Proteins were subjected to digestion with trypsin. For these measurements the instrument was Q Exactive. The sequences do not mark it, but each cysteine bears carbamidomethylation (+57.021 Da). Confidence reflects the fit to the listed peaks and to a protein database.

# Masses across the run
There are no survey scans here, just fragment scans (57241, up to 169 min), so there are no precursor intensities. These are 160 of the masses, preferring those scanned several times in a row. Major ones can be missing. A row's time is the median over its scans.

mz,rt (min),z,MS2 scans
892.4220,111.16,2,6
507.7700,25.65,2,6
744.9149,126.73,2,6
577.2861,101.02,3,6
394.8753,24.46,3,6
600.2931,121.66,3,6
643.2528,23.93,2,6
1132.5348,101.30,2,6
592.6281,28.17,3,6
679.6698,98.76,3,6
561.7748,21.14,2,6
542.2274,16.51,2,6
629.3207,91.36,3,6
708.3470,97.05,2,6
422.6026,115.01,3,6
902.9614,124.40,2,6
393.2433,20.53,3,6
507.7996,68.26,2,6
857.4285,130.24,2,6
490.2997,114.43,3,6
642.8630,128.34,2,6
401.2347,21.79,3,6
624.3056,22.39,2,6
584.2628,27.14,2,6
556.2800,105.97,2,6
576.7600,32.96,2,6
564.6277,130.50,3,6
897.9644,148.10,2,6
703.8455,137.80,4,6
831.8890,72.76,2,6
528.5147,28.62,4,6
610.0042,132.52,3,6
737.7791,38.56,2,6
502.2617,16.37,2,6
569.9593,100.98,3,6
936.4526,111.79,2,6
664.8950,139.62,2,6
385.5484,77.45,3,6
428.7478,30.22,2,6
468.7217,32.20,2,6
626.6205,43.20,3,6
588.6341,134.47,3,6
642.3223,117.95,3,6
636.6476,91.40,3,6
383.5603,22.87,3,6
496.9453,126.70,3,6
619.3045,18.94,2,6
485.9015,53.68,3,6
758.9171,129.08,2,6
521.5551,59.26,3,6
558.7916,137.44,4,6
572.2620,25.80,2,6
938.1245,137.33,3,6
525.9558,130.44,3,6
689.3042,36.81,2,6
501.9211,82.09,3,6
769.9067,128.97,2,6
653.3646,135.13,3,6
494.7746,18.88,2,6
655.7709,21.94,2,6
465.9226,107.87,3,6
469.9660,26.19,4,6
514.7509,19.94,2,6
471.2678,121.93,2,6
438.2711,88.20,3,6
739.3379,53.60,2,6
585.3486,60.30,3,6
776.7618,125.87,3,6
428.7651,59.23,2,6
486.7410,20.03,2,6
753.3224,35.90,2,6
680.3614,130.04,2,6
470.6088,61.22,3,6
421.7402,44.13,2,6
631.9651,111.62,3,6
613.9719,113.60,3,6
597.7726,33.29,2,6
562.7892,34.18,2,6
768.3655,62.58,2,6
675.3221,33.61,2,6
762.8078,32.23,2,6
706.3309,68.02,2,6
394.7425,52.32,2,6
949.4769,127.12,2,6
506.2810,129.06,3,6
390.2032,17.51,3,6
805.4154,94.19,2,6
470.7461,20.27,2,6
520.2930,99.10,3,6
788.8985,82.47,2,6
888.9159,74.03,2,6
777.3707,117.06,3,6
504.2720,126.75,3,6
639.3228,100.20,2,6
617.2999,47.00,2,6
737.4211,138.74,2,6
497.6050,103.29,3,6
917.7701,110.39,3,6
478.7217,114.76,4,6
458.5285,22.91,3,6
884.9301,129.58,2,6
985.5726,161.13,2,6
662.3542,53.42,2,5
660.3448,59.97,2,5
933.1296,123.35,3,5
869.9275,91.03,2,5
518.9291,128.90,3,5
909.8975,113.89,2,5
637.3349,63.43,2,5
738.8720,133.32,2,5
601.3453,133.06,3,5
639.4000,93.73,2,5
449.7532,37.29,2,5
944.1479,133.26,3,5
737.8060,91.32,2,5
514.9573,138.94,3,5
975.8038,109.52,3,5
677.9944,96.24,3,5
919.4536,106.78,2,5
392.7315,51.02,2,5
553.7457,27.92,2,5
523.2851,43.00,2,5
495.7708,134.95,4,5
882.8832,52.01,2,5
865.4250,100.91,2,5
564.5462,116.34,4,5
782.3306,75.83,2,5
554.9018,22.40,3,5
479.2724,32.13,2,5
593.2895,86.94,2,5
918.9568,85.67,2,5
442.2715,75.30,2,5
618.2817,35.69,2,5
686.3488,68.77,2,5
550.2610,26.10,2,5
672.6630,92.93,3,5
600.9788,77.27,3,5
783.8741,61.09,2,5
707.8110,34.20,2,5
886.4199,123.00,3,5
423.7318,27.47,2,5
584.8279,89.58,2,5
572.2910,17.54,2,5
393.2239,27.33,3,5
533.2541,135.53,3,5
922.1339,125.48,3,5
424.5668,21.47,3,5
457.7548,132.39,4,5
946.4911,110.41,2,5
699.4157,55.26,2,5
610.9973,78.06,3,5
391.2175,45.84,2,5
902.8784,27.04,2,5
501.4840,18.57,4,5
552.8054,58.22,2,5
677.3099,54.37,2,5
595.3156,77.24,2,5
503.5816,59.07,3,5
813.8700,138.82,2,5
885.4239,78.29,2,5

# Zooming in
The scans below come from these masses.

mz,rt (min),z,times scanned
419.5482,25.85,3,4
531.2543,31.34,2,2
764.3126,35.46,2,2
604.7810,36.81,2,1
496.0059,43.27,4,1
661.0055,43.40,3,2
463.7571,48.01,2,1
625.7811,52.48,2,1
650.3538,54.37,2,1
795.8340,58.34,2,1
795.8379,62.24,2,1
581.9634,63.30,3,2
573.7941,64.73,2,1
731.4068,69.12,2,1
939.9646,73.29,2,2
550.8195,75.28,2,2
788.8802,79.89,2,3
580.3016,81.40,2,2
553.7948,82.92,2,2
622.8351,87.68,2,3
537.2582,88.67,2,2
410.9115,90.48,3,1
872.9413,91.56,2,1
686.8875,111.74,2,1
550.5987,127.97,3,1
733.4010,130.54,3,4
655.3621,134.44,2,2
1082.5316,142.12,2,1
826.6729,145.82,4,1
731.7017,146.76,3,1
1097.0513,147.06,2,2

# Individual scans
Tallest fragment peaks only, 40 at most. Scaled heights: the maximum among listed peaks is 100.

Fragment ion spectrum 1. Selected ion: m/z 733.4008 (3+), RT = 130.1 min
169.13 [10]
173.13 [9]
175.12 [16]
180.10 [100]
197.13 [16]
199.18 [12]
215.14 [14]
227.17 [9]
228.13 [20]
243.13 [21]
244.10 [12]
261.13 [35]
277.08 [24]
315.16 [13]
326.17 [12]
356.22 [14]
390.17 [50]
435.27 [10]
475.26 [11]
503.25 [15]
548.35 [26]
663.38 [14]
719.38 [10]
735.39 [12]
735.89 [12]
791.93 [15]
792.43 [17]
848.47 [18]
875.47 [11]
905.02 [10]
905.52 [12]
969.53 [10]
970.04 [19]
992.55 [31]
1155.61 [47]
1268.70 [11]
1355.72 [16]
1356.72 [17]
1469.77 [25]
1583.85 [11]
Suggested sequence: not identified

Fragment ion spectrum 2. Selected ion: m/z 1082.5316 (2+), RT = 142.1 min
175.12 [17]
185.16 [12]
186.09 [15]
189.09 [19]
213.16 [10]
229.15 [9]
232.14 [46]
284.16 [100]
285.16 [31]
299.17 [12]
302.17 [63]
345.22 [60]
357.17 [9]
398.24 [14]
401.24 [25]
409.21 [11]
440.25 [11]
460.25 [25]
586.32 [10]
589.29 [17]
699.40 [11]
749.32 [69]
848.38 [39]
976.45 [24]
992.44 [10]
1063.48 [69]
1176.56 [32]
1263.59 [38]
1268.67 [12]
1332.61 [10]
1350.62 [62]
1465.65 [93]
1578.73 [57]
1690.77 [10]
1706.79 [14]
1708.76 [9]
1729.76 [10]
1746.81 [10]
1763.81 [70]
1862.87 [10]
Suggested sequence: STIVGQLDSSLSQVCEDIGR - 99%
Peak labels: b3-H2O 284.16, y13 1465.65, y16 1763.81, y9 1063.48, y6 749.32, b3 302.17, y12 1350.62, y3 345.22, y14 1578.73, y2 232.14, y7 848.38, y11 1263.59, y10 1176.56, int. VGQ 285.16, y4 460.25, b4 401.24, y8 976.45, b2 189.09, y5 589.29, y1 175.12, int. GQ 186.09, int. IVGQ 398.24, y15 1706.79, int. GQL 299.17, int. IV-CO 185.16, b7 699.40, b5-H2O 440.25, y17 1862.87, int. IV 213.16, y12-H2O 1332.61, b6 586.32, int. QLD 357.17

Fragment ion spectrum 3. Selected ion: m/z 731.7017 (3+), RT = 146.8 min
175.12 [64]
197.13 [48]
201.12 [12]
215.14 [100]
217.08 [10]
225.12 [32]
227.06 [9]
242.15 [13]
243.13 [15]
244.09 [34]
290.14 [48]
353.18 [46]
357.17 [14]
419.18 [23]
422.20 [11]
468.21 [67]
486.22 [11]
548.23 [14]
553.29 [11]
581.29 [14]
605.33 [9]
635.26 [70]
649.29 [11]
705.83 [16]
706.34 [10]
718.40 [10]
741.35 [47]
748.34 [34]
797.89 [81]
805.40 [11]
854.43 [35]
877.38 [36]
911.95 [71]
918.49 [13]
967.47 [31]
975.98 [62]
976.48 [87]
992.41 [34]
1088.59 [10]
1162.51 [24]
Suggested sequence: no reliable match

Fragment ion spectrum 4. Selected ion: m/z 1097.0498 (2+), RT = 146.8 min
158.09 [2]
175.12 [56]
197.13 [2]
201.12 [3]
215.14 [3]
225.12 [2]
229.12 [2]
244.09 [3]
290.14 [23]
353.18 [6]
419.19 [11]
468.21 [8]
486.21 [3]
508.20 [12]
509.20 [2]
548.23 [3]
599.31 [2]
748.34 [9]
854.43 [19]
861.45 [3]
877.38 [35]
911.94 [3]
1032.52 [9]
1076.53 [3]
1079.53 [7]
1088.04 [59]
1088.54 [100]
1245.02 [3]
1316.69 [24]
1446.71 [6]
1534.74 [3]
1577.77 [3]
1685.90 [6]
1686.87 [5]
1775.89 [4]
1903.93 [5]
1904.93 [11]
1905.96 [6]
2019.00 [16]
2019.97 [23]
Suggested sequence: unknown

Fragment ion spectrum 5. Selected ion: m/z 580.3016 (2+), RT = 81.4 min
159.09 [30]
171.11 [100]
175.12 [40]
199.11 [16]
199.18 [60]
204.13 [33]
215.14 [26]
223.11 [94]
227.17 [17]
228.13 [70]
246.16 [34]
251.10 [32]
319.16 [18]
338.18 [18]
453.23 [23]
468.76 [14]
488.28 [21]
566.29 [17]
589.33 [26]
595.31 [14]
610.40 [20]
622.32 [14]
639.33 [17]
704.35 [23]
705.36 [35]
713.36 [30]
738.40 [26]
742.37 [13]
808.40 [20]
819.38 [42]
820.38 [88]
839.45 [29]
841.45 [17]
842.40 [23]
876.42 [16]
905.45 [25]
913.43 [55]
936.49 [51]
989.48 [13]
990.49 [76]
Suggested sequence: not identified

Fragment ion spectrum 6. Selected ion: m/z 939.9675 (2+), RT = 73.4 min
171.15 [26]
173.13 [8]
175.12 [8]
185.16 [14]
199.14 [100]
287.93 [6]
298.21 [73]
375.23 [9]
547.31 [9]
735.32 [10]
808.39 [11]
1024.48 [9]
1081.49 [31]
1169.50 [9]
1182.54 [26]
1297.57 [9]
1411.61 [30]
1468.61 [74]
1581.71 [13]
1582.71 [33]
Suggested sequence: VVVIGGGDTGTDCTATSVR(me) - 45%; VVVIGGGDTGTD(me)CTATSVR - 25%
Too few site-determining ions to place the modification firmly.
Peak labels for the first candidate: b2 199.14, y15 1468.61, b3 298.21, y10 1081.49, y14 1411.61, y11 1182.54, a2 171.15, y16 1581.71, y7 808.39, y9 1024.48, y12 1297.57, y3 375.23, y5 547.31

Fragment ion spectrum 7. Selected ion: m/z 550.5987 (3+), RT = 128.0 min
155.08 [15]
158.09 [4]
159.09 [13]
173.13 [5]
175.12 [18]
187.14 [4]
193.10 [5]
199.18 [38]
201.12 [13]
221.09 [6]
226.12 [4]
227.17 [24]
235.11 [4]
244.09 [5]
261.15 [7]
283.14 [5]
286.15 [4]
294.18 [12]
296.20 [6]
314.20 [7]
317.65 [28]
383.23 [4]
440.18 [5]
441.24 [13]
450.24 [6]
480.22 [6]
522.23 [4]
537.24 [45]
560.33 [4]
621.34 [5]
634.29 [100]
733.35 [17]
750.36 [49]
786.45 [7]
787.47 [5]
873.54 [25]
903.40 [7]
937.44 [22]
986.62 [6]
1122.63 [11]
Suggested sequence: MDKFFSFIPGMSSR - 90%
Peak labels: y6 634.29, y5 537.24, y6++ 317.65, y1 175.12, b7 903.40, y4 480.22, y1-NH3 158.09, b4 522.23

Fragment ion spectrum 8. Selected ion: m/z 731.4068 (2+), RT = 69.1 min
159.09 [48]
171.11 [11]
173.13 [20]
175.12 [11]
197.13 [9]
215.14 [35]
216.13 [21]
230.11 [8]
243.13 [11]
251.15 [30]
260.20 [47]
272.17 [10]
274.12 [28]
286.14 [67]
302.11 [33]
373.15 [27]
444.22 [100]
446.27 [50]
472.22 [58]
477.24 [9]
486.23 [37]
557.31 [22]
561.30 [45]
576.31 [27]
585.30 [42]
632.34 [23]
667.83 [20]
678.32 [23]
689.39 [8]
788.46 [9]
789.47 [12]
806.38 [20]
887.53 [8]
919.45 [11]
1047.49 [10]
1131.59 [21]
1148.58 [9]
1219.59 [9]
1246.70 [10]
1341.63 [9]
Suggested sequence: SKIDEVVLVGGSTR with an M+2 precursor - 90%
Peak labels: y6 576.31, y11 1131.59, b2 216.13, y8 iso1 789.47, y1 175.12, y5 477.24, y8 788.46, y9 887.53, y7 689.39

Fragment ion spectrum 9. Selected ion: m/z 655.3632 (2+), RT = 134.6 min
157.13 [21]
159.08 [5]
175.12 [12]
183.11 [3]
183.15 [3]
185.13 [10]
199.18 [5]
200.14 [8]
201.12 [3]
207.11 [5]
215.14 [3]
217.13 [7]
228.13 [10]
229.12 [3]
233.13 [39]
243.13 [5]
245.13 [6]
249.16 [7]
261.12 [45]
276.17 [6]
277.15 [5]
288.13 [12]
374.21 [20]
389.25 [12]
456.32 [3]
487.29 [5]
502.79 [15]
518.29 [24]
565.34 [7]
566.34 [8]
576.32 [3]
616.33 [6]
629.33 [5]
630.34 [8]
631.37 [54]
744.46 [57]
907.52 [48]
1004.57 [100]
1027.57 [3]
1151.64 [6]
Suggested sequence: ASFPYILELTR - 99%
Peak labels: y8 1004.57, y6 744.46, y5 631.37, y7 907.52, int. PY 261.12, int. PY-CO 233.13, y4 518.29, int. PYI 374.21, y8++ 502.79, b3-H2O 288.13, y3 389.25, y1 175.12, int. FP-CO 217.13, int. YI-CO 249.16, y2 276.17, y9 1151.64, int. PYILE 616.33, int. FP 245.13, b2 159.08, int. LE 243.13, int. PYIL 487.29, int. YI 277.15, int. LT 215.14, y9++ 576.32

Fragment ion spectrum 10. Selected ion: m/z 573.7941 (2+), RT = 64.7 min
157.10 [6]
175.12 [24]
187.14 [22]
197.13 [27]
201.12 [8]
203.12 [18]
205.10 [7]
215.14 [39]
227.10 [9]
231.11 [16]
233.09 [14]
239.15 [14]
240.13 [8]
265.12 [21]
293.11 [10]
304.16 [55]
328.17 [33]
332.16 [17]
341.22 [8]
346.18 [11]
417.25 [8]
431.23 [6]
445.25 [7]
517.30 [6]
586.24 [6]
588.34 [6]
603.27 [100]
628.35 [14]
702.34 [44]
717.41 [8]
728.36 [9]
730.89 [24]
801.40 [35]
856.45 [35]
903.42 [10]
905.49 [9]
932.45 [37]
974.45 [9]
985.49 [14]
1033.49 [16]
Suggested sequence: ITMVVPSDER - 99%
Peak labels: y5 603.27, y2 304.16, y6 702.34, b2 215.14, y8 932.45, y7 801.40, b3-H2O 328.17, b2-H2O 197.13, y1 175.12, a2 187.14, int. MV-CO 203.12, int. TMV 332.16, int. MV 231.11, y9 1033.49, int. TM 233.09, b3 346.18, a4 417.25, b4 445.25, int. TM-CO 205.10, y5-NH3 586.24, int. TMVV 431.23

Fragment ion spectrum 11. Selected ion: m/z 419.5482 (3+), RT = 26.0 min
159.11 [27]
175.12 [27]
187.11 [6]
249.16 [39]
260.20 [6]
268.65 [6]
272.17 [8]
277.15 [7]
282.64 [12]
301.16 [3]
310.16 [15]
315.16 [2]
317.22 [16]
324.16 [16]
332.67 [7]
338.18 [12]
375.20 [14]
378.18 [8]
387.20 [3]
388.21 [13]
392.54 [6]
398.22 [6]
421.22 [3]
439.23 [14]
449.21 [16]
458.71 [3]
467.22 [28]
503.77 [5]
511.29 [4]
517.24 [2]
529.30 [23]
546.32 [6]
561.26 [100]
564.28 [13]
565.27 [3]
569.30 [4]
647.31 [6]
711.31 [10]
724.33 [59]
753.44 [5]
Suggested sequence: SVHE(me)PM(ox)QTGLK - 80%
Peak labels: b4 467.22, y3++ 159.11, y5-NH3 529.30, y3 317.22, b4-H2O 449.21, a4 439.23, b5 564.28, y6-H2O++ 338.18, b5++ 282.64, b6 711.31, int. HE(me)P 378.18, b6-CH4SO 647.31, y5 546.32, y2 260.20, prec-CH4SO+++ 398.22, b2 187.11, y7-NH3++ 387.20

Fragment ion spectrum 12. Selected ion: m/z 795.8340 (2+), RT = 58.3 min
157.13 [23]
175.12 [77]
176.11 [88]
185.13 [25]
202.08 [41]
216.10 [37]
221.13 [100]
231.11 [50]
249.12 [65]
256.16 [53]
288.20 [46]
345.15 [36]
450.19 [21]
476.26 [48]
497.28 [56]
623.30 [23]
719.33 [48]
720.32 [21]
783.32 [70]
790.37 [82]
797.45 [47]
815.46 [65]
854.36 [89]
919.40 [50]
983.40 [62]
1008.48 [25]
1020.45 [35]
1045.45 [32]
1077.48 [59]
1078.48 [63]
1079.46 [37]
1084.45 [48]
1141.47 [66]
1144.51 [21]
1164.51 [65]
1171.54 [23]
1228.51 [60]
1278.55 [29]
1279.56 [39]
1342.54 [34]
Suggested sequence: FTNSGTEACM(ox)GMLR - 85%
Peak labels: a2 221.13, y7 854.36, y7-CH4SO 790.37, y1 175.12, y6 783.32, y10 1141.47, b2 249.12, y10-CH4SO iso1 1078.48, y8 983.40, y11 1228.51, y10-CH4SO 1077.48, y8-CH4SO 919.40, b2-H2O 231.11, y9 1084.45, y6-CH4SO 719.33, y4 476.26, y2 288.20, int. NS 202.08, y12-CH4SO iso1 1279.56, int. TN 216.10, b3-H2O 345.15, y9-CH4SO 1020.45, y12 1342.54, y12-CH4SO 1278.55, y5 623.30, b4 450.19

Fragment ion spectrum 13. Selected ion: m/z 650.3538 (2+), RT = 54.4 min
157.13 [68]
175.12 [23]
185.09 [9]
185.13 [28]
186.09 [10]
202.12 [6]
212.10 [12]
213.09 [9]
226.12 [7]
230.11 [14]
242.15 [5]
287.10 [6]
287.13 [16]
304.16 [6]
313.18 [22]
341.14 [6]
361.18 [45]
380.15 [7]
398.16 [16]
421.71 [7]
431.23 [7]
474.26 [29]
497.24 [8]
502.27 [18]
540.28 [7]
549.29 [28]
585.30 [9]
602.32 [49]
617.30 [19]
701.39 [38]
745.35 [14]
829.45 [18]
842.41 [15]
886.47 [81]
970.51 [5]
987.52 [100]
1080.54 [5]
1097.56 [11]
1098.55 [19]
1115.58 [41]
Suggested sequence: AIQTGQVQIGER - 99%
Peak labels: y9 987.52, y8 886.47, a2 157.13, y5 602.32, y3 361.18, y10 1115.58, y6 701.39, y4 474.26, y10-H2O++ 549.29, b2 185.13, y1 175.12, b3 313.18, y10-NH3 1098.55, y7 829.45, y2-NH3 287.13, int. QT 230.11, int. QT-H2O 212.10, y10-H2O 1097.56, int. GQ 186.09, y5-NH3 585.30, y2 304.16, int. QT-CO 202.12, int. IQ 242.15

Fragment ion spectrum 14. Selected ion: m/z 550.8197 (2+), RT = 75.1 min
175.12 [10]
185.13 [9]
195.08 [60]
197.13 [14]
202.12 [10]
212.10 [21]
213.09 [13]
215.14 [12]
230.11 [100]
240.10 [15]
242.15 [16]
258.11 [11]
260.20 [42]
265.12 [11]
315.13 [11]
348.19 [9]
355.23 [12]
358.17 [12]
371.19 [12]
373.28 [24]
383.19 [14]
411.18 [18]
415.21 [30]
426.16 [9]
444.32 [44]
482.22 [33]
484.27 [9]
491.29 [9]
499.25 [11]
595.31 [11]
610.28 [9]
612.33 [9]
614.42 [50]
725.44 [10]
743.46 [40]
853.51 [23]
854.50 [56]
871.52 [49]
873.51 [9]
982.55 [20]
Suggested sequence: TQQEGIALLK - 99%
Peak labels: b2 230.11, y8-NH3 854.50, y6 614.42, y8 871.52, y4 444.32, y2 260.20, y7 743.46, y3 373.28, y8-H2O 853.51, b2-H2O 212.10, y9-NH3 982.55, int. GIA 242.15, int. QE-H2O 240.10, b2-NH3 213.09, int. GIAL 355.23, b3 358.17, int. EGIA 371.19, int. QE 258.11, int. QEG 315.13, a2 202.12, int. IA 185.13, y9-H2O++ 491.29

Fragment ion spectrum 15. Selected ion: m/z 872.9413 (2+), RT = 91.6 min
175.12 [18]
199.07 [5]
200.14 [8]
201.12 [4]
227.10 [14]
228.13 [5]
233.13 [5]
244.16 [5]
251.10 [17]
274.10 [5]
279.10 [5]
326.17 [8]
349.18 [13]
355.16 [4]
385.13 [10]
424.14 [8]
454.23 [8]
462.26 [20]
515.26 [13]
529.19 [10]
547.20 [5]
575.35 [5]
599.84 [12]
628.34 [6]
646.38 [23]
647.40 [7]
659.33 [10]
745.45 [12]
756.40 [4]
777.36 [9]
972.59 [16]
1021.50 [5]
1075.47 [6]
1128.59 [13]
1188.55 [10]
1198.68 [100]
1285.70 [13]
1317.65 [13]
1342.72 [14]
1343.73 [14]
Suggested sequence: EGDTGSPEVQVAILSSR - 99%
Peak labels: y11 1198.68, y6 646.38, y4 462.26, y1 175.12, y9 972.59, y13 iso1 1343.73, int. PE 227.10, y13 1342.72, y12 1285.70, y3 349.18, y7 745.45, y11++ 599.84, b4-H2O 385.13, b6-H2O 529.19, int. PEVQ 454.23, int. VQ-CO 200.14, int. PEV 326.17, y5 575.35, b6 547.20, int. VQ 228.13, a3 274.10, int. LS 201.12

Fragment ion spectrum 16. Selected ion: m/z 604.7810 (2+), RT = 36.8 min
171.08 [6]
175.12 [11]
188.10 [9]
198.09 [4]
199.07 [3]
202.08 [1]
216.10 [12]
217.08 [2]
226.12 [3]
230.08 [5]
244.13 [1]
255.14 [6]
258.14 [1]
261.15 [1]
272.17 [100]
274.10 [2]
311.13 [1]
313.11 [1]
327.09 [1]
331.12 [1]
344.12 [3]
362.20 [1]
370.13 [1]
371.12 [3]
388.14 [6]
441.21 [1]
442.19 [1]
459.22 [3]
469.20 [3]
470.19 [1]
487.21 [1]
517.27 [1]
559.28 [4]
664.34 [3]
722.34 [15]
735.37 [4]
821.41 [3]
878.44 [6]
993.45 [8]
Suggested sequence: NTDGVYTADPR - 99%
Peak labels: y2 272.17, y6 722.34, b2 216.10, y1 175.12, a2 188.10, y9 993.45, y8 878.44, y2-NH3 255.14, b4 388.14, y5 559.28, b2-H2O 198.09, b2-NH3 199.07, a5 459.22, y7 821.41, b4-NH3 371.12, b5-H2O 469.20, int. TD 217.08, int. TDG 274.10, b5-NH3 470.19, y4-NH3 441.21, b3-H2O 313.11, b4-H2O 370.13, b3 331.12, b5 487.21

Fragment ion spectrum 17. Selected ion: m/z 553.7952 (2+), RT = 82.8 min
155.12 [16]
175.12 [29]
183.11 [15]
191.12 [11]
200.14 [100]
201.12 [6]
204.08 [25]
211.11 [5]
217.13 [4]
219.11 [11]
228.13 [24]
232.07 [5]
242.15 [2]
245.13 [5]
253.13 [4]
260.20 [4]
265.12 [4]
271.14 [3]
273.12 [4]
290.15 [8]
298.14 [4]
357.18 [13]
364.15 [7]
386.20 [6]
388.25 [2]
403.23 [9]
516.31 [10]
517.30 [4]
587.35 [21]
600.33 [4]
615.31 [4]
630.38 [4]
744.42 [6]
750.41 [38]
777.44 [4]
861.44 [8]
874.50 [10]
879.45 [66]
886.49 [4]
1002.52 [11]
Suggested sequence: NIEYAIIDR - 99%
Peak labels: a2 200.14, y7 879.45, y6 750.41, y1 175.12, b2 228.13, y5 587.35, b3 357.18, y4 516.31, y3 403.23, y2 290.15, y7-H2O 861.44, int. EYA 364.15, y3-NH3 386.20, b2-NH3 211.11, y2-NH3 273.12

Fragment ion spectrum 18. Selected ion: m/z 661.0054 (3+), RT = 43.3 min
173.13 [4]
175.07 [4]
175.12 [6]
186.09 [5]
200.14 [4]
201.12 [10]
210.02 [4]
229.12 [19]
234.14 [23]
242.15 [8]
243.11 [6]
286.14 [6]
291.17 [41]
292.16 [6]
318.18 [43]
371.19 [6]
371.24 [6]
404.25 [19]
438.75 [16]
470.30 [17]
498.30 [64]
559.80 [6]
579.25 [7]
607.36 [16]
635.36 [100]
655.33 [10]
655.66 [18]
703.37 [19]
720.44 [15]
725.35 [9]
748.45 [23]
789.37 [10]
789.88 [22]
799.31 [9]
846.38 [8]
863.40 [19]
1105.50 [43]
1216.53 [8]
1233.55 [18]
Suggested sequence: REILHVQGGQCGNQIGSK - 45%; REIVHVQAGQCGNQIGSK - 40%
The fragments do not clearly separate these candidates.
Peak labels for the first candidate: y11 1105.50, y3 291.17, y2 234.14, b6 748.45, y4 404.25, y8 863.40, y7 703.37, y12 1233.55, prec-NH3+++ iso1 655.66, b7++ 438.75, a6 720.44, b14++ 789.37, prec-NH3+++ 655.33, b13++ 725.35, y12-NH3 1216.53, int. QI 242.15, int. NQ 243.11, b10++ 559.80, a3 371.24, int. QG 186.09

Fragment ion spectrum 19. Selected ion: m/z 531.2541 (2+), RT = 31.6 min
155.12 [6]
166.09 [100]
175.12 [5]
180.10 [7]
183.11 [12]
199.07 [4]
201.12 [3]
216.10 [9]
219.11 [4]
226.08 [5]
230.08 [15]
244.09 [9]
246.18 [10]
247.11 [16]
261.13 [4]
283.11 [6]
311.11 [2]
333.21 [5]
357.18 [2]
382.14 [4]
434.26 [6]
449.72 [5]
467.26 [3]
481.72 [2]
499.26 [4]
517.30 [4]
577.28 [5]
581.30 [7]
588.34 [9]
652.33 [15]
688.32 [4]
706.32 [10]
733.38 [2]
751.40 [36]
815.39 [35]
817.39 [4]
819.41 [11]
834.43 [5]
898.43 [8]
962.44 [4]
Suggested sequence: VM(ox)YAM(ox)TSVK - 99%
Peak labels: y7-CH4SO 751.40, y7 815.39, b2 247.11, y6 652.33, b2-CH4SO 183.11, y2 246.18, y6-CH4SO 588.34, y8-CH4SO 898.43, y5 581.30, y4 434.26, y3 333.21, y8-CH4SO++ 449.72, y8 962.44, int. M(ox)YA 382.14, y5-CH4SO 517.30, a2 219.11, prec-CH4SO++ 499.26, y8++ 481.72

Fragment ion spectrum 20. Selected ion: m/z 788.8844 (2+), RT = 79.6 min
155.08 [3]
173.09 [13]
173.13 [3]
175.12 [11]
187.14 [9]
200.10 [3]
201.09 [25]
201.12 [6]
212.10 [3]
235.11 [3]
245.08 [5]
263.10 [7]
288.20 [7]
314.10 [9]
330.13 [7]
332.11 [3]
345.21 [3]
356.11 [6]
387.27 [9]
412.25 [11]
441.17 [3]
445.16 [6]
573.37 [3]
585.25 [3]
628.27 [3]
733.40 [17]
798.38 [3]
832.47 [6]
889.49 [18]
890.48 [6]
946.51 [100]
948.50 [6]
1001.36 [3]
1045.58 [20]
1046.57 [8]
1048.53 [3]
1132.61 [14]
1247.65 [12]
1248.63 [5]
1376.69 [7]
Suggested sequence: none found

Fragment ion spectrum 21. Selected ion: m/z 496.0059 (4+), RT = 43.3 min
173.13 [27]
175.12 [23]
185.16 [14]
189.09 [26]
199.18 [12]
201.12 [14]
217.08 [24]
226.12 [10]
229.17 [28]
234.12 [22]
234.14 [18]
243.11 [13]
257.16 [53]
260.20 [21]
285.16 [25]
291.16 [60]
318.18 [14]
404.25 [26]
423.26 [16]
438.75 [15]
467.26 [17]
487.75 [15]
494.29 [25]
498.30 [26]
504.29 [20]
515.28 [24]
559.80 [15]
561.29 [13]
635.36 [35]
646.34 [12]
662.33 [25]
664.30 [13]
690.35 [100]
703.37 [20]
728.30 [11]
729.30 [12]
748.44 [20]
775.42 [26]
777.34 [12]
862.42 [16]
Suggested sequence: REIVHVQAGQCGNQIGSK - 90%; REILHVQGGQCGNQIGSK - 10%
The fragments do not clearly separate these candidates.
Peak labels for the first candidate: y3 291.16, b5 635.36, b4 498.30, y4 404.25, y5-NH3 515.28, y7 703.37, y2 234.14, b8++ 467.26, b10++ 559.80, b5++ 318.18, y6 646.34

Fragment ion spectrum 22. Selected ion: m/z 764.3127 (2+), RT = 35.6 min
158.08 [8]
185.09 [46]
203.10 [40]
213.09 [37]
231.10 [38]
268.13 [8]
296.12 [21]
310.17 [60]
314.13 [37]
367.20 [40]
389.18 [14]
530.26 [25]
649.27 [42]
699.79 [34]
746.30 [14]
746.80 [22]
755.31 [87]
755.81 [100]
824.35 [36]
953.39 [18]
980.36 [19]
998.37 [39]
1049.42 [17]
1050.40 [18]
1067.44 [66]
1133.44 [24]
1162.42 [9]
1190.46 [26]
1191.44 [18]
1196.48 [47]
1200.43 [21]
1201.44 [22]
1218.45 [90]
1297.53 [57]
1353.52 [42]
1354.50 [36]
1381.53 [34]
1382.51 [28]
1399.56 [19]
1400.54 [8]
Suggested sequence: ETTENESANYGYK and a sodium ion in place of a proton (+21.982 Da), position not fixed by the fragments - 90%
Peak labels: prec-NH3++ 755.81, b11 1218.45, prec-H2O++ 755.31, y9 1067.44, y2 310.17, y11 1297.53, y10 1196.48, y11++ 649.27, a2 203.10, y3 367.20, b9 998.37, b2 231.10, b2-H2O 213.09, b3-H2O 314.13, y12++ 699.79, a11 1190.46, y4 530.26, b11-H2O iso1 1201.44, b11-H2O 1200.43, b9-H2O 980.36, y9-NH3 1050.40, y8 953.39, y9-H2O 1049.42

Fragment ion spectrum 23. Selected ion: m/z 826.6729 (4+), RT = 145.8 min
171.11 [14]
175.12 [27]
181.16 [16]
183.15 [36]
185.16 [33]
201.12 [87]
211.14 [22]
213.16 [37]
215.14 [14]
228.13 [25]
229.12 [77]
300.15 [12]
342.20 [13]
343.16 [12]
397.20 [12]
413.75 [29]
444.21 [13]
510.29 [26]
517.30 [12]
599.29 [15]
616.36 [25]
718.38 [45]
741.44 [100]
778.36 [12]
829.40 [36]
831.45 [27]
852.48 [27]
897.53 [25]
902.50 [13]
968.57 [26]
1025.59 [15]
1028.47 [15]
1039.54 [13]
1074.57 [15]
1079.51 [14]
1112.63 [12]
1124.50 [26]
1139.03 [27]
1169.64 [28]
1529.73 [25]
Suggested sequence: DLIAEAVSAGDLVFVTAGMGGGTGSGAAPIVAEVAK with an M+2 precursor - 90%
Peak labels: a2 201.12, b2 229.12, y8++ 413.75, y13 1169.64, int. PIVAE 510.29, y10 968.57, y6 616.36, y9 897.53, y11 1025.59, b3 342.20, int. EAV 300.15, y5 517.30, y12 1112.63

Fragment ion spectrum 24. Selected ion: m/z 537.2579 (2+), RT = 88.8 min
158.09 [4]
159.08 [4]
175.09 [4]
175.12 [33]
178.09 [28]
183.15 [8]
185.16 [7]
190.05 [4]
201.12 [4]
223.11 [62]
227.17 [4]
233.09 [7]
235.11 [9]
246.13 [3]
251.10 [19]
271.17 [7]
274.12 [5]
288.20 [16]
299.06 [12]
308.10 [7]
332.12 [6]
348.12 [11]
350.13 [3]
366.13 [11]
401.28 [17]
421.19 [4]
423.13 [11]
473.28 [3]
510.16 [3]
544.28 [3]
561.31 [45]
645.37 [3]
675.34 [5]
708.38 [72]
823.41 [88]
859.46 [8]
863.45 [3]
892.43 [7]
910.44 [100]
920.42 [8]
Suggested sequence: YSDFCIIR - 99%
Peak labels: y7 910.44, y6 823.41, y5 708.38, a2 223.11, y4 561.31, y1 175.12, b2 251.10, y3 401.28, y2 288.20, b3-H2O 348.12, b3 366.13, int. DFC 423.13, y7-H2O 892.43, y2-NH3 271.17, int. FC 308.10, b2-H2O 233.09, int. SDF-H2O 332.12, int. CI 274.12, y1-NH3 158.09, int. II 227.17, int. FCI 421.19, int. CI-CO 246.13, int. SDFC 510.16, int. SDF 350.13, y4-NH3 544.28

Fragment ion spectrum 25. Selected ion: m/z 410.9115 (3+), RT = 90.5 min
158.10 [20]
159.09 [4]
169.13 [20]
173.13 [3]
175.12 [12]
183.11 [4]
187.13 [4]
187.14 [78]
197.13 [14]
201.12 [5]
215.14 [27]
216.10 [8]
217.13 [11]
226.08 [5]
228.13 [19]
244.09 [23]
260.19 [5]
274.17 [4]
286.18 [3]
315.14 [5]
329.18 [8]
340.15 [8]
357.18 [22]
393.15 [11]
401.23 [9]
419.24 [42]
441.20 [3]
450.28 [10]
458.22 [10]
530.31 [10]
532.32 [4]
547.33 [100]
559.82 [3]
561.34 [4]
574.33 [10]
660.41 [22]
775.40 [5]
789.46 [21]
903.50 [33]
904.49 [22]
Suggested sequence: no reliable match

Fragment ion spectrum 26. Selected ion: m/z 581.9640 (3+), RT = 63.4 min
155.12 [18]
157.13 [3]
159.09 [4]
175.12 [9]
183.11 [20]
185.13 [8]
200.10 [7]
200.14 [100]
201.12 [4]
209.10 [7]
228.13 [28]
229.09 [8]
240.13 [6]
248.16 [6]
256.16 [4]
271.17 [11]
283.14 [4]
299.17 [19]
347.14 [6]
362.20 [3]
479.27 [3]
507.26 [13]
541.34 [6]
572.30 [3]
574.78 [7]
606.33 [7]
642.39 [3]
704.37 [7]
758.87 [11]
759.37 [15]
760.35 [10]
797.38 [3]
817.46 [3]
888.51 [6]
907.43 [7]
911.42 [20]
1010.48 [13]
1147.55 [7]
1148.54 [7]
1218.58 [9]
Suggested sequence: NIAAGVAHVNSSFNNTK - 99%
Peak labels: a2 200.14, b2 228.13, y8 911.42, b3 299.17, y15++ iso1 759.37, y9 1010.48, y15++ 758.87, a3 271.17, y11 1218.58, int. NN 229.09, int. IA 185.13, int. AAG 200.10, y10 iso1 1148.54, y10 1147.55, int. AH 209.10, y2 248.16, int. IAA 256.16, int. IA-CO 157.13, y3 362.20, y7 797.38

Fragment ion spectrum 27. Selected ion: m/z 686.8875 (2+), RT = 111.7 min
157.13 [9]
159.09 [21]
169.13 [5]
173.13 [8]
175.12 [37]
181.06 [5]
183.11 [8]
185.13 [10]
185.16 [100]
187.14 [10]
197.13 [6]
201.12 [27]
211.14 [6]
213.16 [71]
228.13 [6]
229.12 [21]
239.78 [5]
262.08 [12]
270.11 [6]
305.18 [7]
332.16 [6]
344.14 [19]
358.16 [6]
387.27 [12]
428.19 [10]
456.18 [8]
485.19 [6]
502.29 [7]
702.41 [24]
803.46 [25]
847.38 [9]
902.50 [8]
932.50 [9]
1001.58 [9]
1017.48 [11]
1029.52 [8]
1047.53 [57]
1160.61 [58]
Suggested sequence: LVIDETSLDLVR - 99%
Peak labels: a2 185.16, b2 213.16, y10 1160.61, y9 1047.53, y1 175.12, int. SL 201.12, y7 803.46, y6 702.41, int. ID 229.12, y3 387.27, y8 932.50, int. SL-CO 173.13, int. SL-H2O 183.11, y9-H2O 1029.52, y4 502.29, int. IDE 358.16

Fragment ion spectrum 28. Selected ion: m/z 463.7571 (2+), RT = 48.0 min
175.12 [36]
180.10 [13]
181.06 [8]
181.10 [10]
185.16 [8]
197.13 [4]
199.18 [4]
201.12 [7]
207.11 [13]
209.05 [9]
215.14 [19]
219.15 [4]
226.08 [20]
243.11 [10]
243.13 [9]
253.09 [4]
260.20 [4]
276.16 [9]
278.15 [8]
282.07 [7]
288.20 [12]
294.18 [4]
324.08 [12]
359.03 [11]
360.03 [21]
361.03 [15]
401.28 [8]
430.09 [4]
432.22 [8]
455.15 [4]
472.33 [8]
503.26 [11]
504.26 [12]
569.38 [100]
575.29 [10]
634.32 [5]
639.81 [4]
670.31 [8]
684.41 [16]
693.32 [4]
Suggested sequence: NQDPALLR - 99%
Peak labels: y5 569.38, y1 175.12, b2-NH3 226.08, y6 684.41, y2 288.20, b2 243.11, y3 401.28, y4 472.33

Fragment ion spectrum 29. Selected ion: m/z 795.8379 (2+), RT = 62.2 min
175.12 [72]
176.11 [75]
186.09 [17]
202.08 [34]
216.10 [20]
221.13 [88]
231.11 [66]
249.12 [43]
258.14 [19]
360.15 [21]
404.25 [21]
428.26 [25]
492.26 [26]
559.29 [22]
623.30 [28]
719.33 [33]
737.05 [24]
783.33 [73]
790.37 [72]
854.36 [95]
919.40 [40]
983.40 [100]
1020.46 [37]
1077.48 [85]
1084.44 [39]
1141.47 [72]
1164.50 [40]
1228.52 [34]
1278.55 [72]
Same precursor as scan 12, but 4 min later. A modification may sit on another residue here, which would move the fragments between the two sites. Shared peaks include that scan's y1, y5, y6, y7, y8, y9, y10 and y11.
Suggested sequence: FTNSGTEACMGM(ox)LR - 85%; FTNSGTEACM(ox)GMLR - 15%
Too few site-determining ions to place the modification firmly.
Peak labels for the first candidate: y8 983.40, y7 854.36, a2 221.13, y10-CH4SO 1077.48, y6 783.33, y1 175.12, y12-CH4SO 1278.55, y10 1141.47, b2-H2O 231.11, b2 249.12, y9 1084.44, y9-CH4SO 1020.46, y11 1228.52, int. NS 202.08, y6-CH4SO 719.33, y5 623.30, y4 492.26, y4-CH4SO 428.26, int. TNSG 360.15, int. TN 216.10

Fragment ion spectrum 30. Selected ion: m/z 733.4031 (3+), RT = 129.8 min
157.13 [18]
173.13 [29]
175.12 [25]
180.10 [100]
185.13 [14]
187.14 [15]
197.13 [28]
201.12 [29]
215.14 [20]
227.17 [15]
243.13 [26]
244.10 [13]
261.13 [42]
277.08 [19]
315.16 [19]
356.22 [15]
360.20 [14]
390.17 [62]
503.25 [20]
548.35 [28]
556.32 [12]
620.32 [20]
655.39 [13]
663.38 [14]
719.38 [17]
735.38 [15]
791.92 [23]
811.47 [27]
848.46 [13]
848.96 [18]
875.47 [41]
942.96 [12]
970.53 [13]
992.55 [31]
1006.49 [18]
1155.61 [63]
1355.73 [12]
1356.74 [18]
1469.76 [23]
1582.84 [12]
Suggested sequence: unknown

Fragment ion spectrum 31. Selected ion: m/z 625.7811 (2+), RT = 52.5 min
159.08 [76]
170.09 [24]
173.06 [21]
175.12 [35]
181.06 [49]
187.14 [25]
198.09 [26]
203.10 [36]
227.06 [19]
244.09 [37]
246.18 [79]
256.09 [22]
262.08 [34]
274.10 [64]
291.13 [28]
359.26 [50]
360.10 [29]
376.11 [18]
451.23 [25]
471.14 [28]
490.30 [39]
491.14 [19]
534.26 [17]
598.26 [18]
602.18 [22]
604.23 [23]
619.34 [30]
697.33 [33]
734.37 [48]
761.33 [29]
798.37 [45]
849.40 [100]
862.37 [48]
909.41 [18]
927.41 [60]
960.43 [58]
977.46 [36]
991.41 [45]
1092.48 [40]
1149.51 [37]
Suggested sequence: AN(deam)SQDDEMLVK - 90%; ASN(deam)QDDEMLVK - 10%
These differ by one swap of neighbours.
Peak labels for the first candidate: y7 849.40, y2 246.18, a2 159.08, b3 274.10, y8-NH3 960.43, y3 359.26, y6 734.37, y4 490.30, int. QD 244.09, y8 977.46, y5 619.34, int. DDE 360.10, b3-H2O 256.09, int. DDEM 491.14, int. DEM 376.11

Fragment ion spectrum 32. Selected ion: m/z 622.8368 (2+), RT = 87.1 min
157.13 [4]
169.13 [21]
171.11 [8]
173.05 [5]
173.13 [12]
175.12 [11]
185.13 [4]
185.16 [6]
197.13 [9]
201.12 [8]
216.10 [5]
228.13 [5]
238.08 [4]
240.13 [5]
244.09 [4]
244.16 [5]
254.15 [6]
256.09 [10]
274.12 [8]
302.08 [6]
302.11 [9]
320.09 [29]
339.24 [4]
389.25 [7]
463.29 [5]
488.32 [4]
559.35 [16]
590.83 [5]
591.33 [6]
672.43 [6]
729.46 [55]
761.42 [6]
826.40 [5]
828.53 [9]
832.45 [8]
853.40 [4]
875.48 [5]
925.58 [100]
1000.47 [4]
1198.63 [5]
Suggested sequence: DGM(ox)PVGLAVTLR - 65%; DGM(ox)PVGIAVTLR - 35%
The I/L forms fit the peaks equally well.
Peak labels for the first candidate: y9 925.58, y7 729.46, b3 320.09, int. PV-CO 169.13, y5 559.35, int. VT-CO 173.13, y1 175.12, b3-CH4SO 256.09, y8 828.53, int. PV 197.13, int. GL 171.11, int. VT 201.12, y3 389.25, int. PVG 254.15, b3-H2O 302.08, y6 672.43, b2 173.05, prec-CH4SO++ 590.83, y9++ 463.29, y4 488.32, int. LA-CO 157.13, int. LA 185.13

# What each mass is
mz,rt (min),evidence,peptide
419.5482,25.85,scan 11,SVHE(me)PM(ox)QTGLK (uncertain)
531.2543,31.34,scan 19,VM(ox)YAM(ox)TSVK
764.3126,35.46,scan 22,ETTENESANYGYK + a sodium ion in place of a proton (+21.982 Da) (site open)
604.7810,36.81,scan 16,NTDGVYTADPR
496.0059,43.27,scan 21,REIVHVQAGQCGNQIGSK
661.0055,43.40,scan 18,REILHVQGGQCGNQIGSK (only a guess)
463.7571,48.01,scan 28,NQDPALLR
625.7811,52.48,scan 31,AN(deam)SQDDEMLVK
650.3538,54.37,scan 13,AIQTGQVQIGER
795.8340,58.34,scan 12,FTNSGTEACM(ox)GMLR
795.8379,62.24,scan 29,FTNSGTEACMGM(ox)LR (site uncertain)
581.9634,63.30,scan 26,NIAAGVAHVNSSFNNTK
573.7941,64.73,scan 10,ITMVVPSDER
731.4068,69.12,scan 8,SKIDEVVLVGGSTR with an M+2 precursor
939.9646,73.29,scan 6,VVVIGGGDTGTDCTATSVR(me) (only a guess)
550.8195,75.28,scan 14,TQQEGIALLK
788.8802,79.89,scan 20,unknown
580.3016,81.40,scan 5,unknown
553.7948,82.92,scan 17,NIEYAIIDR
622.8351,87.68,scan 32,DGM(ox)PVGLAVTLR (I or L uncertain)
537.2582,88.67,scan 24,YSDFCIIR
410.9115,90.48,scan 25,unknown
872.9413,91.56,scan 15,EGDTGSPEVQVAILSSR
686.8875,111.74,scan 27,LVIDETSLDLVR
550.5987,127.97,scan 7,MDKFFSFIPGMSSR
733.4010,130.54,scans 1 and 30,unknown
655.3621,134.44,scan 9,ASFPYILELTR
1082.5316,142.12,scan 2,STIVGQLDSSLSQVCEDIGR
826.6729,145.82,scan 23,DLIAEAVSAGDLVFVTAGMGGGTGSGAAPIVAEVAK with an M+2 precursor
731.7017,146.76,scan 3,unknown
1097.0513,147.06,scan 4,unknown